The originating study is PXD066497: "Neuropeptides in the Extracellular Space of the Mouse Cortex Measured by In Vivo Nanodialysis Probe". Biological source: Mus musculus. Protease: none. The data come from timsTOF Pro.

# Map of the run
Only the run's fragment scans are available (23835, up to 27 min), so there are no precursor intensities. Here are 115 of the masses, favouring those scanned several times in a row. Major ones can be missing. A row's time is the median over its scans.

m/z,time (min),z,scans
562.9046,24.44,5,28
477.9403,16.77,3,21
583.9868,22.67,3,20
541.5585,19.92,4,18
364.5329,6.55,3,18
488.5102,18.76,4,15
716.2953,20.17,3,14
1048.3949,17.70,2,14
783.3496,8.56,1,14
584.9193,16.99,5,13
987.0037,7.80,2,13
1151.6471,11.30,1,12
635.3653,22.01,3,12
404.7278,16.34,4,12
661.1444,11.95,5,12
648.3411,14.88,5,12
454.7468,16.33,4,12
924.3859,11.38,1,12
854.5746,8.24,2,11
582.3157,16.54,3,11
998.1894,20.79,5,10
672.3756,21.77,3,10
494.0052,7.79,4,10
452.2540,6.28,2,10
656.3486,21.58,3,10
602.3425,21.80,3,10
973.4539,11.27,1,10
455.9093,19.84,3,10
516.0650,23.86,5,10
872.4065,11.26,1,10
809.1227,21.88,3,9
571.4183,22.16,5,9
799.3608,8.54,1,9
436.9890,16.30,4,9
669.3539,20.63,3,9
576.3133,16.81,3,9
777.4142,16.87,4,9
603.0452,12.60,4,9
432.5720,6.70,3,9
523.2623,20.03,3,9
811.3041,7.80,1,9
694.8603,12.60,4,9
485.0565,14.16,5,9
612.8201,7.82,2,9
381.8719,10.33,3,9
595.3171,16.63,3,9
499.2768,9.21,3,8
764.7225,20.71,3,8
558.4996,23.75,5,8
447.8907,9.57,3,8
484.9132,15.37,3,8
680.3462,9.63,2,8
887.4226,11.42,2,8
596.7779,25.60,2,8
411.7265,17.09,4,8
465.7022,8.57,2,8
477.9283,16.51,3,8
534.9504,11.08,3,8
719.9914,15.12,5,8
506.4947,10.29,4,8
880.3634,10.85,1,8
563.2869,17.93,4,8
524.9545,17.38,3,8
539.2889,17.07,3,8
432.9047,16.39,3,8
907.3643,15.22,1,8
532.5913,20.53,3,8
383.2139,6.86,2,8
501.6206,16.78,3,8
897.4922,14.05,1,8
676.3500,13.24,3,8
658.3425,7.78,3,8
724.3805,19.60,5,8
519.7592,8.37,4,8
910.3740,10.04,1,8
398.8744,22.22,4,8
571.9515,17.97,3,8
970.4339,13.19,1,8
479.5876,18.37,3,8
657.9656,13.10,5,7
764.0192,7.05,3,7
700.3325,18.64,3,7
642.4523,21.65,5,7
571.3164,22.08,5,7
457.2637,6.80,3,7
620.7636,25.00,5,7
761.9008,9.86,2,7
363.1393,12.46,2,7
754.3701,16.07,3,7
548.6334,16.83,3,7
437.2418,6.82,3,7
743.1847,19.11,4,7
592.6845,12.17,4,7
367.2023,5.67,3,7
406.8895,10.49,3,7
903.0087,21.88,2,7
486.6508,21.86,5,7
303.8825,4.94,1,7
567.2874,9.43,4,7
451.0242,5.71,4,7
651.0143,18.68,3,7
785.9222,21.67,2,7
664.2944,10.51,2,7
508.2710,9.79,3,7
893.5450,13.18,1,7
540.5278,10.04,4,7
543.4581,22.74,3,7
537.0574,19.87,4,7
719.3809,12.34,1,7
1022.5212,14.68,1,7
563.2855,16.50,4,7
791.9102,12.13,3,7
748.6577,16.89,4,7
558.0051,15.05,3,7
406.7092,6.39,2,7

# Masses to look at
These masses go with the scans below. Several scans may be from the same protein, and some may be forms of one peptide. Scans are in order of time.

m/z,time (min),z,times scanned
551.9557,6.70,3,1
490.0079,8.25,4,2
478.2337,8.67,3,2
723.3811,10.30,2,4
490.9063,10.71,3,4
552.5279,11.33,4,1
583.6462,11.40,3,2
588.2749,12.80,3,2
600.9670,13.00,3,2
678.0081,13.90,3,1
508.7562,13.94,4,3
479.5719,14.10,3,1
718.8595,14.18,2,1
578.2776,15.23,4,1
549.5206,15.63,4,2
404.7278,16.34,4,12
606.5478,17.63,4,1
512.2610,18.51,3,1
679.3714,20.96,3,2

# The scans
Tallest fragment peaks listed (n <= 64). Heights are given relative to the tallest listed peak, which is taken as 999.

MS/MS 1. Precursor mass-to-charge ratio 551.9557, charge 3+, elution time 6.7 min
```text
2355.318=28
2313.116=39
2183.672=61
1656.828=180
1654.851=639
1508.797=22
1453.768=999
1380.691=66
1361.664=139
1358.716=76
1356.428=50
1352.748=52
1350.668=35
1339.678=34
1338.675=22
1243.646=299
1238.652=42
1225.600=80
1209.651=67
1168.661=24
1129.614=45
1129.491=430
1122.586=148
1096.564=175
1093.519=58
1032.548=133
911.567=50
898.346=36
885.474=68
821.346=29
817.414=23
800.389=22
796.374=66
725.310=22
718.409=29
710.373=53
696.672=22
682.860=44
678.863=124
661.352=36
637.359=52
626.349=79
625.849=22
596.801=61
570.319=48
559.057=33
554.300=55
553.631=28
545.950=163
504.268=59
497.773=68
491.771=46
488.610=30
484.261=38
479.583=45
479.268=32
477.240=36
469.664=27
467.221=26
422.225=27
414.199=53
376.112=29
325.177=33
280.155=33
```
Hits:
#1 EAPLNPSKNREKAAE 0.99
Peak labels: 817.414 [y_7], 1032.548 [y_9 +SK], 1129.614 [y_10 +P], 1243.646 [y_11 +N], 678.863 [y_12^2 +L], 1453.768 [y_13 +P], 554.300 [b_10^2], 682.860 [b_12^2 +EK], 800.389 [y_7-17], 1339.678 [y_12-17], 545.950 [precursor-18^3]

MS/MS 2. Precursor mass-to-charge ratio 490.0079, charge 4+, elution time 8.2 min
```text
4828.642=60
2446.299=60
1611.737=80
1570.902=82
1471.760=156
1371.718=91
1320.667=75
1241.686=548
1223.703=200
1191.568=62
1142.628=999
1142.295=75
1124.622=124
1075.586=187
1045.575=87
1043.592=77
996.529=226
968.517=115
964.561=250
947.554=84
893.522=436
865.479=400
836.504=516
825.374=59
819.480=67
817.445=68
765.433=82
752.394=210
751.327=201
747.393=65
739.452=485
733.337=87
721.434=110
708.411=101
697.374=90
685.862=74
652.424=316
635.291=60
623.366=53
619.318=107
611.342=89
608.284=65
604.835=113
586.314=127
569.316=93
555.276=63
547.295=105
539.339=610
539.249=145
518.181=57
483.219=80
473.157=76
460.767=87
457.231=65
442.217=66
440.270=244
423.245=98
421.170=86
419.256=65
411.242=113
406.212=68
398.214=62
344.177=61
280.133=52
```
Hits:
#1 ISKQEYDEAGPSIVHRK 0.99
Peak labels: 440.270 [y_3 +HRK], 539.339 [y_4 +V], 652.424 [y_5 +I], 739.452 [y_6 +S], 836.504 [y_7 +P], 893.522 [y_8 +G], 964.561 [y_9 +A], 586.314 [b_5], 423.245 [y_3-17], 721.434 [y_6-18], 819.480 [y_7-17], 1075.586 [y_10-18], 421.170 [int. QEY]

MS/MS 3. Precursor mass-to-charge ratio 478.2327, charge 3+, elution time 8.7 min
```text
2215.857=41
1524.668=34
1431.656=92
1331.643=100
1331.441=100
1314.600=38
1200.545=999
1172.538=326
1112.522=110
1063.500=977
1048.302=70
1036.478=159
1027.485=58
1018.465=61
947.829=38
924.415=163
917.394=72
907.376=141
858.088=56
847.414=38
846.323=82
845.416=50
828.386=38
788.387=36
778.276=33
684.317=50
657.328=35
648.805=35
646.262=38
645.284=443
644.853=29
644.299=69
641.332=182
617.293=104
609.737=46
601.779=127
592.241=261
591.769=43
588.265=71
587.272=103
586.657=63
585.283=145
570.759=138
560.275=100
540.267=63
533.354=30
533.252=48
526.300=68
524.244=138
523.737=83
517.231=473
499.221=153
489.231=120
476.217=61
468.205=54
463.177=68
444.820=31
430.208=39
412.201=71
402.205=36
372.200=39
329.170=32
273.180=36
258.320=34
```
Hits:
#1 [Acetyl]-SRGSSAGFDRHIT 0.99
Peak labels: 526.300 [y_4], 641.332 [y_5 +D], 788.387 [y_6 +F], 845.416 [y_7 +G], 430.208 [b_4], 517.231 [b_5 +S], 588.265 [b_6 +A], 645.284 [b_7 +G], 907.376 [b_9 +FD], 1063.500 [b_10 +R], 1200.545 [b_11 +H], 657.328 [b_12^2 +I], 828.386 [y_7-17], 412.201 [b_4-18], 499.221 [b_5-18], 523.737 [b_10-17^2], 591.769 [b_11-18^2], 648.805 [b_12-17^2], 402.205 [a_4], 560.275 [a_6], 617.293 [a_7], 1172.538 [a_11], 476.217 [int. GFDR]

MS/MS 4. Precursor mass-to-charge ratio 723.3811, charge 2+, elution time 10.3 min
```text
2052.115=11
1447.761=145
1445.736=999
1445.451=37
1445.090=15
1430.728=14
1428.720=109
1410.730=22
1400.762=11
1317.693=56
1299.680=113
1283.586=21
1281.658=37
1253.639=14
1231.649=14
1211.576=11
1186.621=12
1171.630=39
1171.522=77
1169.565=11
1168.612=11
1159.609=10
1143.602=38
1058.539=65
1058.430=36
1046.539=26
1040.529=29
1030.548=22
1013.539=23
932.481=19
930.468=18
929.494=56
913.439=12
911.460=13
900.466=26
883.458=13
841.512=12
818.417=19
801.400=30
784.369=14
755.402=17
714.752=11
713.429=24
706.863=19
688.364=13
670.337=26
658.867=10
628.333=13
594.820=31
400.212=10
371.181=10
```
Hits:
#1 AGSALNRMKELQQ 0.99
Peak labels: 1046.539 [y_8], 1159.609 [y_9 +L], 1317.693 [y_11 +SA], 400.212 [b_5], 801.400 [b_8 +NRM], 929.494 [b_9 +K], 1058.539 [b_10 +E], 1171.630 [b_11 +L], 1299.680 [b_12 +Q], 628.333 [y_5-17], 784.369 [b_8-17], 1040.529 [b_10-18], 1281.658 [b_12-18], 1030.548 [a_10]

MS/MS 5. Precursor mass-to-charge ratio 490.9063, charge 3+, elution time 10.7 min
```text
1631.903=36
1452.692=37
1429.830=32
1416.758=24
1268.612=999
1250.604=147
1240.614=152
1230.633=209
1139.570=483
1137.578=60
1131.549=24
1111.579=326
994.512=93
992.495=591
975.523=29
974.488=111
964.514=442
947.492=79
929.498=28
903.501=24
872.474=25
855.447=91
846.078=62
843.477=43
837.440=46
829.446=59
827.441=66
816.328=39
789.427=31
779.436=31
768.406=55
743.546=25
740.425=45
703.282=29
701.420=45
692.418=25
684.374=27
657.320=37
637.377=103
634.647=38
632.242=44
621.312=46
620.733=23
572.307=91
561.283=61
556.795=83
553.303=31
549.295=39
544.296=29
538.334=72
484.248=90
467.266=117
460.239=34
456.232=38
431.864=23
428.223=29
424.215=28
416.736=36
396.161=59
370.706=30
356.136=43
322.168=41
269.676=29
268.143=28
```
Hits:
#1 [Gln->pyro-Glu]-QRAKVAMSHFEPS 0.99
Peak labels: 268.143 [b_2 +[Gln->pyro-Glu]-QR], 467.266 [b_4 +AK], 637.377 [b_6 +VA], 768.406 [b_7 +M], 855.447 [b_8 +S], 428.223 [b_8^2], 992.495 [b_9 +H], 1139.570 [b_10 +F], 1268.612 [b_11 +E], 816.328 [y_7-18], 837.440 [b_8-18], 974.488 [b_9-18], 561.283 [b_10-18^2], 1250.604 [b_11-18], 964.514 [a_9], 1111.579 [a_10], 1240.614 [a_11], 356.136 [int. MSH]

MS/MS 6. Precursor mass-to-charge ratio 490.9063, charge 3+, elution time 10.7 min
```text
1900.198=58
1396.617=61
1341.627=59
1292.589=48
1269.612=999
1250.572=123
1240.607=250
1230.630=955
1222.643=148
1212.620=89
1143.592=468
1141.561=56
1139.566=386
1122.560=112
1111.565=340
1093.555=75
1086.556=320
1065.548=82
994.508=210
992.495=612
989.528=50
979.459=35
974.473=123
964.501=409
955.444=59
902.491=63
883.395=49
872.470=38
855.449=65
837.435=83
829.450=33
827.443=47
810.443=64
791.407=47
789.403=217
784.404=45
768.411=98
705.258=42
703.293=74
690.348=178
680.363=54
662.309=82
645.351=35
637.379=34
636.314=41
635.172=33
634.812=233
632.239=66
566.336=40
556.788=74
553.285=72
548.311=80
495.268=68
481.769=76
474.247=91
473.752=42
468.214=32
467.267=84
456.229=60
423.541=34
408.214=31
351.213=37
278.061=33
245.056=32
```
The same precursor as scan 5 and at about the same time. Recurring here: that scan's b_4, b_6, b_7, b_8, b_9 and b_10.
Hits:
#1 [Gln->pyro-Glu]-QRAKVAMSHFEPS 0.99
Peak labels: 703.293 [y_6], 467.267 [b_4], 566.336 [b_5 +V], 637.379 [b_6 +A], 768.411 [b_7 +M], 855.449 [b_8 +S], 992.495 [b_9 +H], 1139.566 [b_10 +F], 634.812 [b_11^2 +E], 837.435 [b_8-18], 974.473 [b_9-18], 1122.560 [b_10-17], 827.443 [a_8], 964.501 [a_9], 1111.565 [a_10]

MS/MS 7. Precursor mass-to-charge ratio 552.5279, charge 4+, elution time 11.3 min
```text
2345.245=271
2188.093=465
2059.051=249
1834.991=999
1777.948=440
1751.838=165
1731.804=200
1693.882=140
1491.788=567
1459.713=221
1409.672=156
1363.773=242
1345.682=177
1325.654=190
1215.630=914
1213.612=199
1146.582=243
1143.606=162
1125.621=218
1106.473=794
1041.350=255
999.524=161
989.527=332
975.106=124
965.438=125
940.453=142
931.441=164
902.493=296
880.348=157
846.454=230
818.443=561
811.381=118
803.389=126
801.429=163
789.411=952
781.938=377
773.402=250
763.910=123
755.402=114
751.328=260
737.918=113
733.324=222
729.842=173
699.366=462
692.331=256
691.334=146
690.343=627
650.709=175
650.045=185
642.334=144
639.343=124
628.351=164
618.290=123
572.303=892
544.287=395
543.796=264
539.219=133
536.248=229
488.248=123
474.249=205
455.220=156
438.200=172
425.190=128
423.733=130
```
Compared with scan 2, the neutral mass is about 250.08 Da heavier. Shifted by that mass: scan 2's y_3 to 690.343 (y_5 here), y_4 to 789.411 (y_6 here), y_5 to 902.493 (y_7 here), y_6 to 989.527 (y_8 here), y_8 to 1143.606 (y_10 here).
Hits:
#1 ISKQEYDEAGPSIVHRKCF 0.90
Peak labels: 690.343 [y_5], 789.411 [y_6 +V], 902.493 [y_7 +I], 989.527 [y_8 +S], 543.796 [y_9^2 +P], 1143.606 [y_10 +G], 572.303 [y_10^2], 811.381 [y_14^2], 1325.654 [y_12-18]

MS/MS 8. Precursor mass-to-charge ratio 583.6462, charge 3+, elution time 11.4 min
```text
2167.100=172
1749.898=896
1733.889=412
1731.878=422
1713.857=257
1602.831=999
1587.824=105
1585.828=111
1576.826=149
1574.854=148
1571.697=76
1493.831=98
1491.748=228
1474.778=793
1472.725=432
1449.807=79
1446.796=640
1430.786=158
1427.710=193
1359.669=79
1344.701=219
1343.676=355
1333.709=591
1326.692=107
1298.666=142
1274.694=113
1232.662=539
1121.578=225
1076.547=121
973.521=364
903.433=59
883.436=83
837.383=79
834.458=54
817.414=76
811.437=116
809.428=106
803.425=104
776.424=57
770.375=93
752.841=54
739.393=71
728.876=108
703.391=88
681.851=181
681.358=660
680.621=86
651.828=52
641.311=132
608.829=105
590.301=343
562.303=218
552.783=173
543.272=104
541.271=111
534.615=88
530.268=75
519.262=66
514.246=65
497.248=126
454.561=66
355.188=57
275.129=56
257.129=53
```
Against scan 4, the neutral mass is about 303.17 Da heavier. Moved by the same mass: that scan's b_5 to 703.391 (b_7 here), b_9 to 1232.662 (b_11 here), b_11 to 1474.778 (b_13 here), b_12 to 1602.831 (b_14 here).
Hits:
#1 FRAGSALNRMKELQQ 0.99
Peak labels: 275.129 [y_2 +QQ], 534.615 [y_14^3], 519.262 [b_5], 590.301 [b_6 +A], 703.391 [b_7 +L], 817.414 [b_8 +N], 973.521 [b_9 +R], 552.783 [b_10^2 +M], 1232.662 [b_11 +K], 681.358 [b_12^2 +E], 1474.778 [b_13 +L], 1602.831 [b_14 +Q], 1427.710 [y_13-18], 1343.676 [b_12-18], 728.876 [b_13-18^2], 1585.828 [b_14-17], 562.303 [a_6]

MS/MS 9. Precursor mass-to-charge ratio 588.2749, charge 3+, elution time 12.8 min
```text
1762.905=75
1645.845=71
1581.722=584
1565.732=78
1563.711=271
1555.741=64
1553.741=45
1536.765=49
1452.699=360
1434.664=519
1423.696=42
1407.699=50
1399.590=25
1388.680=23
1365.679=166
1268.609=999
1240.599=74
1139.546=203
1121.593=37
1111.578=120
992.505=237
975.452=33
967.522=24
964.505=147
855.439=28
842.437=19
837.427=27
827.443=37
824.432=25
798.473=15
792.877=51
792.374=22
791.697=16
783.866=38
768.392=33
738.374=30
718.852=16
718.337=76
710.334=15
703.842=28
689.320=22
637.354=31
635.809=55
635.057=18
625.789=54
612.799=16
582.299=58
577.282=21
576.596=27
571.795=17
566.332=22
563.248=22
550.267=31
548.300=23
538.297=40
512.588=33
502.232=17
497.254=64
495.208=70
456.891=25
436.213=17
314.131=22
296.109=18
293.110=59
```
Against scan 5, the neutral mass is about 292.11 Da heavier. The peaks in common include scan 5's b_8, b_9 and b_11.
Hits:
#1 [Gln->pyro-Glu]-QRAKVAMSHFEPSEY 0.98
Peak labels: 495.208 [y_4], 566.332 [b_5], 855.439 [b_8 +AMS], 992.505 [b_9 +H], 1268.609 [b_11 +FE], 1365.679 [b_12 +P], 1452.699 [b_13 +S], 1581.722 [b_14 +E], 293.110 [y_2-18], 837.427 [b_8-18], 1434.664 [b_13-18], 718.337 [b_13-17^2], 1563.711 [b_14-18], 964.505 [a_9], 1553.741 [a_14], 314.131 [int. EPS]

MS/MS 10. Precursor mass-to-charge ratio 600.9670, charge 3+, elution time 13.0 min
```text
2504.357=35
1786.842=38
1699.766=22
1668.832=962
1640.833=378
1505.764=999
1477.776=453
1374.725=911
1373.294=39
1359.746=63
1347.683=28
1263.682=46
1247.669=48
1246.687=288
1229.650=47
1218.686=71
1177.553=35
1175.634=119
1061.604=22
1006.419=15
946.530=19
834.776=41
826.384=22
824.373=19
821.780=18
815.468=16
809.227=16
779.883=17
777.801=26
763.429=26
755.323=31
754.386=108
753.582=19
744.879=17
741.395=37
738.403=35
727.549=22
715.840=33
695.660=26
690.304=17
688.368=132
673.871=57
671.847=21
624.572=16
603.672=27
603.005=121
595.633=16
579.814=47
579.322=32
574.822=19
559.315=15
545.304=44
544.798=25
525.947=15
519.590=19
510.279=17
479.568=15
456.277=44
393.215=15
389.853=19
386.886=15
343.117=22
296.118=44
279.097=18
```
Hits:
#1 WRIAPRPPNSAQMYN 0.99
Peak labels: 296.118 [y_2 +YN], 1177.553 [y_10], 456.277 [b_3 +WRI], 544.798 [b_9^2], 1175.634 [b_10 +S], 1246.687 [b_11 +A], 1374.725 [b_12 +Q], 1505.764 [b_13 +M], 1668.832 [b_14 +Y], 279.097 [y_2-17], 510.279 [b_4-17], 763.429 [b_6-17], 579.322 [b_10-18^2], 579.814 [b_10-17^2], 1229.650 [b_11-17], 744.879 [b_13-17^2], 1477.776 [a_13], 1640.833 [a_14]

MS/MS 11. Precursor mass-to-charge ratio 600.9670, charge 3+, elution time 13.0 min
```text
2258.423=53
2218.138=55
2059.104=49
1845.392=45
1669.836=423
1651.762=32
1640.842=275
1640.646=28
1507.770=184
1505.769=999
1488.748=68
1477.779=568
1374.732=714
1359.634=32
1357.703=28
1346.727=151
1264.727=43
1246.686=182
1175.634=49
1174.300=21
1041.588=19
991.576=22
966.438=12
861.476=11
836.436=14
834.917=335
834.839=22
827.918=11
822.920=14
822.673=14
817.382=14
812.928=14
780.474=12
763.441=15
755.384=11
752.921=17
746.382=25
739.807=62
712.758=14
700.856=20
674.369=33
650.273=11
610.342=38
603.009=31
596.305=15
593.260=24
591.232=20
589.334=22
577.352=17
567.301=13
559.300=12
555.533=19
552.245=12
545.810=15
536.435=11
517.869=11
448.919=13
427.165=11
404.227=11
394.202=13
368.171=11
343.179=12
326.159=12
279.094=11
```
The same precursor as scan 10 and at about the same time. Recurring here: that scan's b_10, b_11, b_12 and b_13.
Hits:
#1 WRIAPRPPNSAQMYN 0.90
Peak labels: 427.165 [y_3 +MYN], 780.474 [b_6], 1175.634 [b_10], 1246.686 [b_11 +A], 1374.732 [b_12 +Q], 1505.769 [b_13 +M], 834.917 [b_14^2 +Y], 279.094 [y_2-17], 326.159 [b_2-17], 763.441 [b_6-17], 1357.703 [b_12-17], 1488.748 [b_13-17], 1477.779 [a_13]

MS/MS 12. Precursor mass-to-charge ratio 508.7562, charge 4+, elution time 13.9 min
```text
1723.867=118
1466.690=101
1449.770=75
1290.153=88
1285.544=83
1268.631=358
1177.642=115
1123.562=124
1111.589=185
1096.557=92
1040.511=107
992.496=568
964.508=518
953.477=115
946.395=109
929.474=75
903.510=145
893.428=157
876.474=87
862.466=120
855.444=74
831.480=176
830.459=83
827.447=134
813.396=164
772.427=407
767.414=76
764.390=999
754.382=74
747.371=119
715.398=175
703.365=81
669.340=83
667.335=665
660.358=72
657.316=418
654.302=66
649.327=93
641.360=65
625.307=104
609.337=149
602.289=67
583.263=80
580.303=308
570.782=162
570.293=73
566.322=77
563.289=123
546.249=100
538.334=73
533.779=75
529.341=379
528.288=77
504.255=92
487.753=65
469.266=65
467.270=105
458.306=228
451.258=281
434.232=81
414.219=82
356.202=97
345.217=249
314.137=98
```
Against scan 9, this peptide measures about 269.19 Da heavier. The peaks in common include that scan's b_8, b_9 and b_11. Moved by the same mass: that scan's y_4 to 764.390 (y_6 here).
Hits:
#1 [Gln->pyro-Glu]-QRAKVAMSHFEPSEYIR 0.99
Peak labels: 451.258 [y_3 +YIR], 580.303 [y_4 +E], 667.335 [y_5 +S], 764.390 [y_6 +P], 893.428 [y_7 +E], 1040.511 [y_8 +F], 1466.690 [y_12], 467.270 [b_4], 855.444 [b_8], 992.496 [b_9 +H], 570.293 [b_10^2 +F], 1268.631 [b_11 +E], 434.232 [y_3-17], 563.289 [y_4-17], 649.327 [y_5-18], 747.371 [y_6-17], 487.753 [b_9-18^2], 827.447 [a_8], 964.508 [a_9], 504.255 [precursor-18^4]

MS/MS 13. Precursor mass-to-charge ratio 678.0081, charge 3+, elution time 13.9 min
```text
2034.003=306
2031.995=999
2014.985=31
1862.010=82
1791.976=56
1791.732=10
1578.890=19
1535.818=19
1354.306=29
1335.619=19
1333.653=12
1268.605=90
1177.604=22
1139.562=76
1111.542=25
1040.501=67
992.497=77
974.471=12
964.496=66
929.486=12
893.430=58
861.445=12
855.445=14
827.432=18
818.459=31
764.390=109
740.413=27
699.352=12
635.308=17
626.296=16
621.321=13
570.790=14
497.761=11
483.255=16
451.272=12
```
Same neutral mass as scan 12, at another charge and at about the same time. Recurring here: that scan's b_8, b_9, b_11, y_6, y_7 and y_8.
Hits:
#1 [Gln->pyro-Glu]-QRAKVAMSHFEPSEYIR 0.90
Peak labels: 451.272 [y_3 +YIR], 764.390 [y_6 +PSE], 893.430 [y_7 +E], 1040.501 [y_8 +F], 855.445 [b_8], 992.497 [b_9 +H], 1139.562 [b_10 +F], 1268.605 [b_11 +E], 626.296 [b_11-17^2], 2031.995 [precursor]

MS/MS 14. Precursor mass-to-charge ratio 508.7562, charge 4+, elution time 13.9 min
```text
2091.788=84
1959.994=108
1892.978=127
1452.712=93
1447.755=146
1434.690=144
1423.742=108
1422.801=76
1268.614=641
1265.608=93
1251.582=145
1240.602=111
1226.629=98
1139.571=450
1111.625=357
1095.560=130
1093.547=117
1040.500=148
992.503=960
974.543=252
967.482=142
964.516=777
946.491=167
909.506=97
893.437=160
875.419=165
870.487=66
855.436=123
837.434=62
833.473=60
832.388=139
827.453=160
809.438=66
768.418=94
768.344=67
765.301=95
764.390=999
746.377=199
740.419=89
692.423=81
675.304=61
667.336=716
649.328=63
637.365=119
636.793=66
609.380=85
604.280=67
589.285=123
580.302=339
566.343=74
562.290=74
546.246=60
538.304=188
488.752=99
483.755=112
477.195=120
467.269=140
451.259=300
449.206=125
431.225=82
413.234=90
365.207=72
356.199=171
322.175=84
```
Same precursor as scan 12 and at about the same time. Shared peaks include that scan's b_9, b_11, y_3, y_4, y_5, y_6, y_7 and y_8.
Hits:
#1 [Gln->pyro-Glu]-QRAKVAMSHFEPSEYIR 0.99
Peak labels: 451.259 [y_3 +YIR], 580.302 [y_4 +E], 667.336 [y_5 +S], 764.390 [y_6 +P], 893.437 [y_7 +E], 1040.500 [y_8 +F], 589.285 [y_9^2 +H], 467.269 [b_4], 566.343 [b_5 +V], 637.365 [b_6 +A], 768.418 [b_7 +M], 855.436 [b_8 +S], 992.503 [b_9 +H], 1139.571 [b_10 +F], 1268.614 [b_11 +E], 1452.712 [b_13 +PS], 562.290 [y_4-18], 649.328 [y_5-18], 746.377 [y_6-18], 875.419 [y_7-18], 837.434 [b_8-18], 1251.582 [b_11-17], 1434.690 [b_13-18], 609.380 [a_6], 740.419 [a_7], 827.453 [a_8], 964.516 [a_9], 477.195 [int. PSEY]

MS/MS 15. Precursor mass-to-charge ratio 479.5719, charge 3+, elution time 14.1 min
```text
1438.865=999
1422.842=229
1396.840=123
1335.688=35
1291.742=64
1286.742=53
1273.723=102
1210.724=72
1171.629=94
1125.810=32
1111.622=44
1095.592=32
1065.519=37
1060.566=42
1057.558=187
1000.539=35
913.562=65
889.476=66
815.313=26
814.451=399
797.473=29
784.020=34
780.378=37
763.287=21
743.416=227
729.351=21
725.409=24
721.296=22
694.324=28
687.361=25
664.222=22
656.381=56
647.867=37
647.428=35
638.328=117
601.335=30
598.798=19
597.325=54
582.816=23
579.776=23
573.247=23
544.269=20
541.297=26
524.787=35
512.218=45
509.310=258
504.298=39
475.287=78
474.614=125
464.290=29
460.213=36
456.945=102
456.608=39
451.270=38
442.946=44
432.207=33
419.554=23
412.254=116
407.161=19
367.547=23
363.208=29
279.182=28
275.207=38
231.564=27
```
Hits:
#1 YCLGWASFPHKK 0.99
Peak labels: 275.207 [y_2 +KK], 509.310 [y_4 +PH], 656.381 [y_5 +F], 743.416 [y_6 +S], 814.451 [y_7 +A], 1000.539 [y_8 +W], 1057.558 [y_9 +G], 725.409 [y_6-18], 363.208 [y_6-18^2]

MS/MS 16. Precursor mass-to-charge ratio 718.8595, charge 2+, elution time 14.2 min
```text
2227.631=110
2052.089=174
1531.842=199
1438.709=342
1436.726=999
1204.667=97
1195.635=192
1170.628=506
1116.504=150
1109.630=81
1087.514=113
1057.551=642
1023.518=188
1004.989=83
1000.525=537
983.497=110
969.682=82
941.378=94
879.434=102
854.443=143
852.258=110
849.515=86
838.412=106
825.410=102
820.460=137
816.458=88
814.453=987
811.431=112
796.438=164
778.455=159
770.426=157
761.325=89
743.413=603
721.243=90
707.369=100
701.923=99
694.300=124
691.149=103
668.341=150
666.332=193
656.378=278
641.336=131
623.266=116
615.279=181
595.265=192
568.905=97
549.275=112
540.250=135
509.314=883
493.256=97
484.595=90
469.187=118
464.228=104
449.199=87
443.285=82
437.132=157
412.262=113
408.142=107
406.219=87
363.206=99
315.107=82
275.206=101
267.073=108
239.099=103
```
The same neutral mass as scan 15, at another charge and at about the same time. Recurring here: that scan's y_2, y_4, y_5, y_6, y_7, y_8 and y_9.
Hits:
#1 YCLGWASFPHKK 0.99
Peak labels: 275.206 [y_2 +KK], 412.262 [y_3 +H], 509.314 [y_4 +P], 656.378 [y_5 +F], 743.413 [y_6 +S], 814.453 [y_7 +A], 1000.525 [y_8 +W], 1057.551 [y_9 +G], 1170.628 [y_10 +L], 267.073 [b_2 +YC], 623.266 [b_5 +LGW], 694.300 [b_6 +A], 363.206 [y_6-18^2], 796.438 [y_7-18], 983.497 [y_8-17], 595.265 [a_5]

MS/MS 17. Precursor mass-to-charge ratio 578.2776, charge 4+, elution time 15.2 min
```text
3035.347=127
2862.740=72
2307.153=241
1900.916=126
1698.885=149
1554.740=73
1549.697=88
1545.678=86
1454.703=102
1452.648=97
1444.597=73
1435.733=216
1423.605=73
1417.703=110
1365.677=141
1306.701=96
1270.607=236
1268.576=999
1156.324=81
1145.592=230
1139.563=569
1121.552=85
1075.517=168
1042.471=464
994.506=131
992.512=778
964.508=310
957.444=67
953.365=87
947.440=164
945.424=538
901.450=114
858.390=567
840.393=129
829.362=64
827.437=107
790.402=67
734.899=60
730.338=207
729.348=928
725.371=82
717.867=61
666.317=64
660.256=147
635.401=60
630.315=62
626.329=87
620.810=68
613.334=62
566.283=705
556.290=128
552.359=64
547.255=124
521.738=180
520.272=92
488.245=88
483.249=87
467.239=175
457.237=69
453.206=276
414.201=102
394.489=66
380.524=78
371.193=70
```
Relative to scan 13, the neutral mass is about 278.08 Da heavier. Recurring here: that scan's b_9 and b_10. Shifted by that mass: scan 13's y_3 to 729.348 (y_5 here), y_6 to 1042.471 (y_8 here).
Hits:
#1 [Gln->pyro-Glu]-QRAKVAMSHFEPSEYIRYD 0.90
Peak labels: 453.206 [y_3 +RYD], 566.283 [y_4 +I], 729.348 [y_5 +Y], 858.390 [y_6 +E], 945.424 [y_7 +S], 1042.471 [y_8 +P], 521.738 [y_8^2], 992.512 [b_9], 1139.563 [b_10 +F], 380.524 [b_10^3], 1365.677 [b_12 +EP], 840.393 [y_6-18], 488.245 [b_9-17^2], 1121.552 [b_10-18], 964.508 [a_9]

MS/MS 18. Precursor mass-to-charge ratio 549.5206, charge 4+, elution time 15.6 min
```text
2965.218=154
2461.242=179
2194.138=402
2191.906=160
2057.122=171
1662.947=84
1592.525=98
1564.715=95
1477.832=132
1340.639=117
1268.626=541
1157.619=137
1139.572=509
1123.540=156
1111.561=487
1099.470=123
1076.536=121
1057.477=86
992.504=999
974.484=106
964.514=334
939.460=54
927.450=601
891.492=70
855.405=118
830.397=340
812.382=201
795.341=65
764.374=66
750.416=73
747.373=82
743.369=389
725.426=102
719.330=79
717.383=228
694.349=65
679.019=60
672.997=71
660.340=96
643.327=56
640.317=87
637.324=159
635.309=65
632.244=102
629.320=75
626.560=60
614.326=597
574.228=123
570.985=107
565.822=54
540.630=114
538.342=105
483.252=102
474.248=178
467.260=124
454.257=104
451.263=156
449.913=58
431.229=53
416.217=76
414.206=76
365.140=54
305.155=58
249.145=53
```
Compared with scan 17, the neutral mass is about 115.03 Da lighter. Recurring here: that scan's b_9 and b_10. Moved by the same mass: scan 17's y_4 to 451.263 (y_3 here), y_5 to 614.326 (y_4 here), y_6 to 743.369 (y_5 here), y_7 to 830.397 (y_6 here), y_8 to 927.450 (y_7 here).
Hits:
#1 [Gln->pyro-Glu]-QRAKVAMSHFEPSEYIRY 0.99
Peak labels: 451.263 [y_3 +IRY], 614.326 [y_4 +Y], 743.369 [y_5 +E], 830.397 [y_6 +S], 927.450 [y_7 +P], 1340.639 [y_10 +HFE], 992.504 [b_9], 1139.572 [b_10 +F], 1268.626 [b_11 +E], 812.382 [y_6-18], 974.484 [b_9-18], 1564.715 [b_14-17], 964.514 [a_9]

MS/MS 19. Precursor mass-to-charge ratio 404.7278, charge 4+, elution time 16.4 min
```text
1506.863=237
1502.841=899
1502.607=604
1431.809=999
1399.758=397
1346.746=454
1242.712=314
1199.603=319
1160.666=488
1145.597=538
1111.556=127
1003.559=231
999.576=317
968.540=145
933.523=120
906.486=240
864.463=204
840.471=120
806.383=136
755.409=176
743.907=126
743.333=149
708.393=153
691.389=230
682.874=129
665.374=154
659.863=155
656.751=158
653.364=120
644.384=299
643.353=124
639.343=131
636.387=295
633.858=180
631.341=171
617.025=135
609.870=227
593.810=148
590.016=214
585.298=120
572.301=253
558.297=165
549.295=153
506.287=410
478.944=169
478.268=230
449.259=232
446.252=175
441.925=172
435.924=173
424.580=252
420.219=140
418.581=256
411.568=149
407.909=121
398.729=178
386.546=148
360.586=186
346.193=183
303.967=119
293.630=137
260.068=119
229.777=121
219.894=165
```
Hits: none found

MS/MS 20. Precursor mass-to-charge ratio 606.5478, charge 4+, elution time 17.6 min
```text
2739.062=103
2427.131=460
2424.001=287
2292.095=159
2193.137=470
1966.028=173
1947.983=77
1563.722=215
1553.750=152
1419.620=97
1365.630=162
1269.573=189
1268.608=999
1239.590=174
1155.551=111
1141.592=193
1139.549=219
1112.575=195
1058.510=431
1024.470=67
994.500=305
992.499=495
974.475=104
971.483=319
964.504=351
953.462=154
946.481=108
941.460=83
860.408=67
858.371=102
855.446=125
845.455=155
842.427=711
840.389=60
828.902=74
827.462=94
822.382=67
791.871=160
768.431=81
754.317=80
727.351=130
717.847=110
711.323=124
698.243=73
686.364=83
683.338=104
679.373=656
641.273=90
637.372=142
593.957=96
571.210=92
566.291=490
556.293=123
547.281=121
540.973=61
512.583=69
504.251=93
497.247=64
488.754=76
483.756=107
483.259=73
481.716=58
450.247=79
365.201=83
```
Compared with scan 17, this peptide measures about 113.08 Da heavier. Recurring here: scan 17's b_9. Shifted by that mass: scan 17's y_3 to 566.291 (y_4 here), y_4 to 679.373 (y_5 here), y_5 to 842.427 (y_6 here), y_6 to 971.483 (y_7 here), y_7 to 1058.510 (y_8 here).
Hits:
#1 [Gln->pyro-Glu]-QRAKVAMSHFEPSEYIRYDL 0.99
Peak labels: 566.291 [y_4], 679.373 [y_5 +I], 842.427 [y_6 +Y], 971.483 [y_7 +E], 1058.510 [y_8 +S], 1155.551 [y_9 +P], 637.372 [b_6], 768.431 [b_7 +M], 855.446 [b_8 +S], 992.499 [b_9 +H], 1268.608 [b_11 +FE], 683.338 [b_12^2 +P], 2292.095 [b_19], 953.462 [y_7-18], 450.247 [b_4-17], 974.475 [b_9-18], 717.847 [b_13-18^2], 1563.722 [b_14-18], 964.504 [a_9]

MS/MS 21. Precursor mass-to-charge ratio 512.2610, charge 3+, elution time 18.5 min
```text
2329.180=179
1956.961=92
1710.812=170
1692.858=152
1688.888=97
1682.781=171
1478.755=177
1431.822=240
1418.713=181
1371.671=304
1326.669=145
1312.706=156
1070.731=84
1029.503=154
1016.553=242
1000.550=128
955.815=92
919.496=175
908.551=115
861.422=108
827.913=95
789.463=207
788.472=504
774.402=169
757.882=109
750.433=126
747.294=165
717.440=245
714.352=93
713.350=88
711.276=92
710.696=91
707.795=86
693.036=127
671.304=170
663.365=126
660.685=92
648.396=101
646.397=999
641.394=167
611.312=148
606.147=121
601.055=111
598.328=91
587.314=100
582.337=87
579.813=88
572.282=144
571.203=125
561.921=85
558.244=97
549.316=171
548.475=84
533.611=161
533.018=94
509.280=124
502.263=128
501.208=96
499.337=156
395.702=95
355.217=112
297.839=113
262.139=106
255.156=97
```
Hits:
#1 PEEYPMAAPKVRF 0.90
Peak labels: 646.397 [y_5], 717.440 [y_6 +A], 788.472 [y_7 +A], 919.496 [y_8 +M], 1016.553 [y_9 +P], 747.294 [b_6]

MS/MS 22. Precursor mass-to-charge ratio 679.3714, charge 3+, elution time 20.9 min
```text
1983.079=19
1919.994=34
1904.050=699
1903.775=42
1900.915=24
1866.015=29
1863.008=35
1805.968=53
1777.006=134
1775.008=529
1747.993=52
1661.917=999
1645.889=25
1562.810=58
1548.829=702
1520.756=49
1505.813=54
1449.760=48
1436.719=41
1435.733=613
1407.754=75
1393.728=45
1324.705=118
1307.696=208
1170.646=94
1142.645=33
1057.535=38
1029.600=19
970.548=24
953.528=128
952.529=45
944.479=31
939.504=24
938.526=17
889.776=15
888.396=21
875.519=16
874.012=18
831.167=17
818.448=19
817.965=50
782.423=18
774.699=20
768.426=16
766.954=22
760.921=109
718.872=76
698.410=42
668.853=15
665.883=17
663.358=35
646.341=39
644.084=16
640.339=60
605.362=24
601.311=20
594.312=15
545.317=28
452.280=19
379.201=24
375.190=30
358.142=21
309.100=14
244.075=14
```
Hits:
#1 VGFWRPGSGIIHQIILEN 0.95
Peak labels: 375.190 [y_3 +LEN], 646.341 [b_5], 944.479 [b_9], 1170.646 [b_11 +II], 1307.696 [b_12 +H], 1435.733 [b_13 +Q], 1548.829 [b_14 +I], 1661.917 [b_15 +I], 1775.008 [b_16 +L], 1904.050 [b_17 +E], 952.529 [b_17^2], 1863.008 [y_16-17], 1919.994 [y_17-17], 782.423 [b_7-18], 1142.645 [a_11], 1407.754 [a_13]

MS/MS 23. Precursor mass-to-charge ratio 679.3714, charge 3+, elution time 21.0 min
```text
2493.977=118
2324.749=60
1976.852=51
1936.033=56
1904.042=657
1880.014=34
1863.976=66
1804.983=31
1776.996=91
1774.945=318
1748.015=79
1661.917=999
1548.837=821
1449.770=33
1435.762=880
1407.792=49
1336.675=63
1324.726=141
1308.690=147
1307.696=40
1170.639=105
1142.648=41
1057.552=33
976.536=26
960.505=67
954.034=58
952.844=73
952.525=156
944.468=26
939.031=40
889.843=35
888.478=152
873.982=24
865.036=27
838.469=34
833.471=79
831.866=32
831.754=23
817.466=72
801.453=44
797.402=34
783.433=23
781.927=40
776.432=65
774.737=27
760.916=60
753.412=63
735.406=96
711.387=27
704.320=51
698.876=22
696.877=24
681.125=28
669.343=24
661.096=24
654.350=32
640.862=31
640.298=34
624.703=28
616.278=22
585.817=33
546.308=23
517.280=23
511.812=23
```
The same precursor as scan 22 and at about the same time. Shared peaks include scan 22's b_9, b_11, b_12, b_13, b_14, b_15, b_17 and b_17^2.
Hits:
#1 VGFWRPGSGIIHQIILEN 0.99
Peak labels: 1880.014 [y_16], 944.468 [b_9], 1057.552 [b_10 +I], 1170.639 [b_11 +I], 585.817 [b_11^2], 1307.696 [b_12 +H], 654.350 [b_12^2], 1435.762 [b_13 +Q], 1548.837 [b_14 +I], 1661.917 [b_15 +I], 1904.042 [b_17 +LE], 952.525 [b_17^2], 960.505 [y_17-17^2], 1142.648 [a_11]

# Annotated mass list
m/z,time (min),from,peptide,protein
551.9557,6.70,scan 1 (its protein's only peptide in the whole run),EAPLNPSKNREKAAE,Actr1b (rests on one peptide)
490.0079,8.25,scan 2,ISKQEYDEAGPSIVHRK,Actc1 (or a close relative)
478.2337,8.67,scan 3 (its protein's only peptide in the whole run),[Acetyl]-SRGSSAGFDRHIT,Psma6 (rests on one peptide)
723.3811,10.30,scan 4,AGSALNRMKELQQ,Aco2
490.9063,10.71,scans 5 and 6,[Gln->pyro-Glu]-QRAKVAMSHFEPS,Aco2
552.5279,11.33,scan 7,ISKQEYDEAGPSIVHRKCF,Actc1 (or a close relative)
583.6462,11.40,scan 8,FRAGSALNRMKELQQ,Aco2
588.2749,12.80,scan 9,[Gln->pyro-Glu]-QRAKVAMSHFEPSEY,Aco2
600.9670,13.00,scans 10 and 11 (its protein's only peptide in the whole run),WRIAPRPPNSAQMYN,Osbpl1a (rests on one peptide)
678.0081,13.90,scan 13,[Gln->pyro-Glu]-QRAKVAMSHFEPSEYIR,Aco2
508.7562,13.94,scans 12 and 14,[Gln->pyro-Glu]-QRAKVAMSHFEPSEYIR,Aco2
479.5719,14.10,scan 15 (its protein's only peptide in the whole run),YCLGWASFPHKK,Cox7a1 (rests on one peptide)
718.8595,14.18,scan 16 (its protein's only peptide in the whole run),YCLGWASFPHKK,Cox7a1 (rests on one peptide)
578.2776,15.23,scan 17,[Gln->pyro-Glu]-QRAKVAMSHFEPSEYIRYD,Aco2
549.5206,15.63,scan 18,[Gln->pyro-Glu]-QRAKVAMSHFEPSEYIRY,Aco2
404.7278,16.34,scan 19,unknown,-
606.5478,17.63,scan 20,[Gln->pyro-Glu]-QRAKVAMSHFEPSEYIRYDL,Aco2
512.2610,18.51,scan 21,PEEYPMAAPKVRF,Ube2n
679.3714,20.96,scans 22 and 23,VGFWRPGSGIIHQIILEN,Aco2

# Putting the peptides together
- Scans 2 and 7: 2 peptides of Actin, alpha cardiac muscle 1 (Actc1, P68033). These scans cover residues 359-377 of its 377 residues. Each could also come from a close relative.
- Scans 4, 5, 6, 8, 9, 12, 13, 14, 17, 18, 20, 22 and 23: 9 peptides of Aconitate hydratase, mitochondrial (Aco2, Q99KI0). These scans cover residues 28-47, 163-180 and 766-780 of its 780 residues.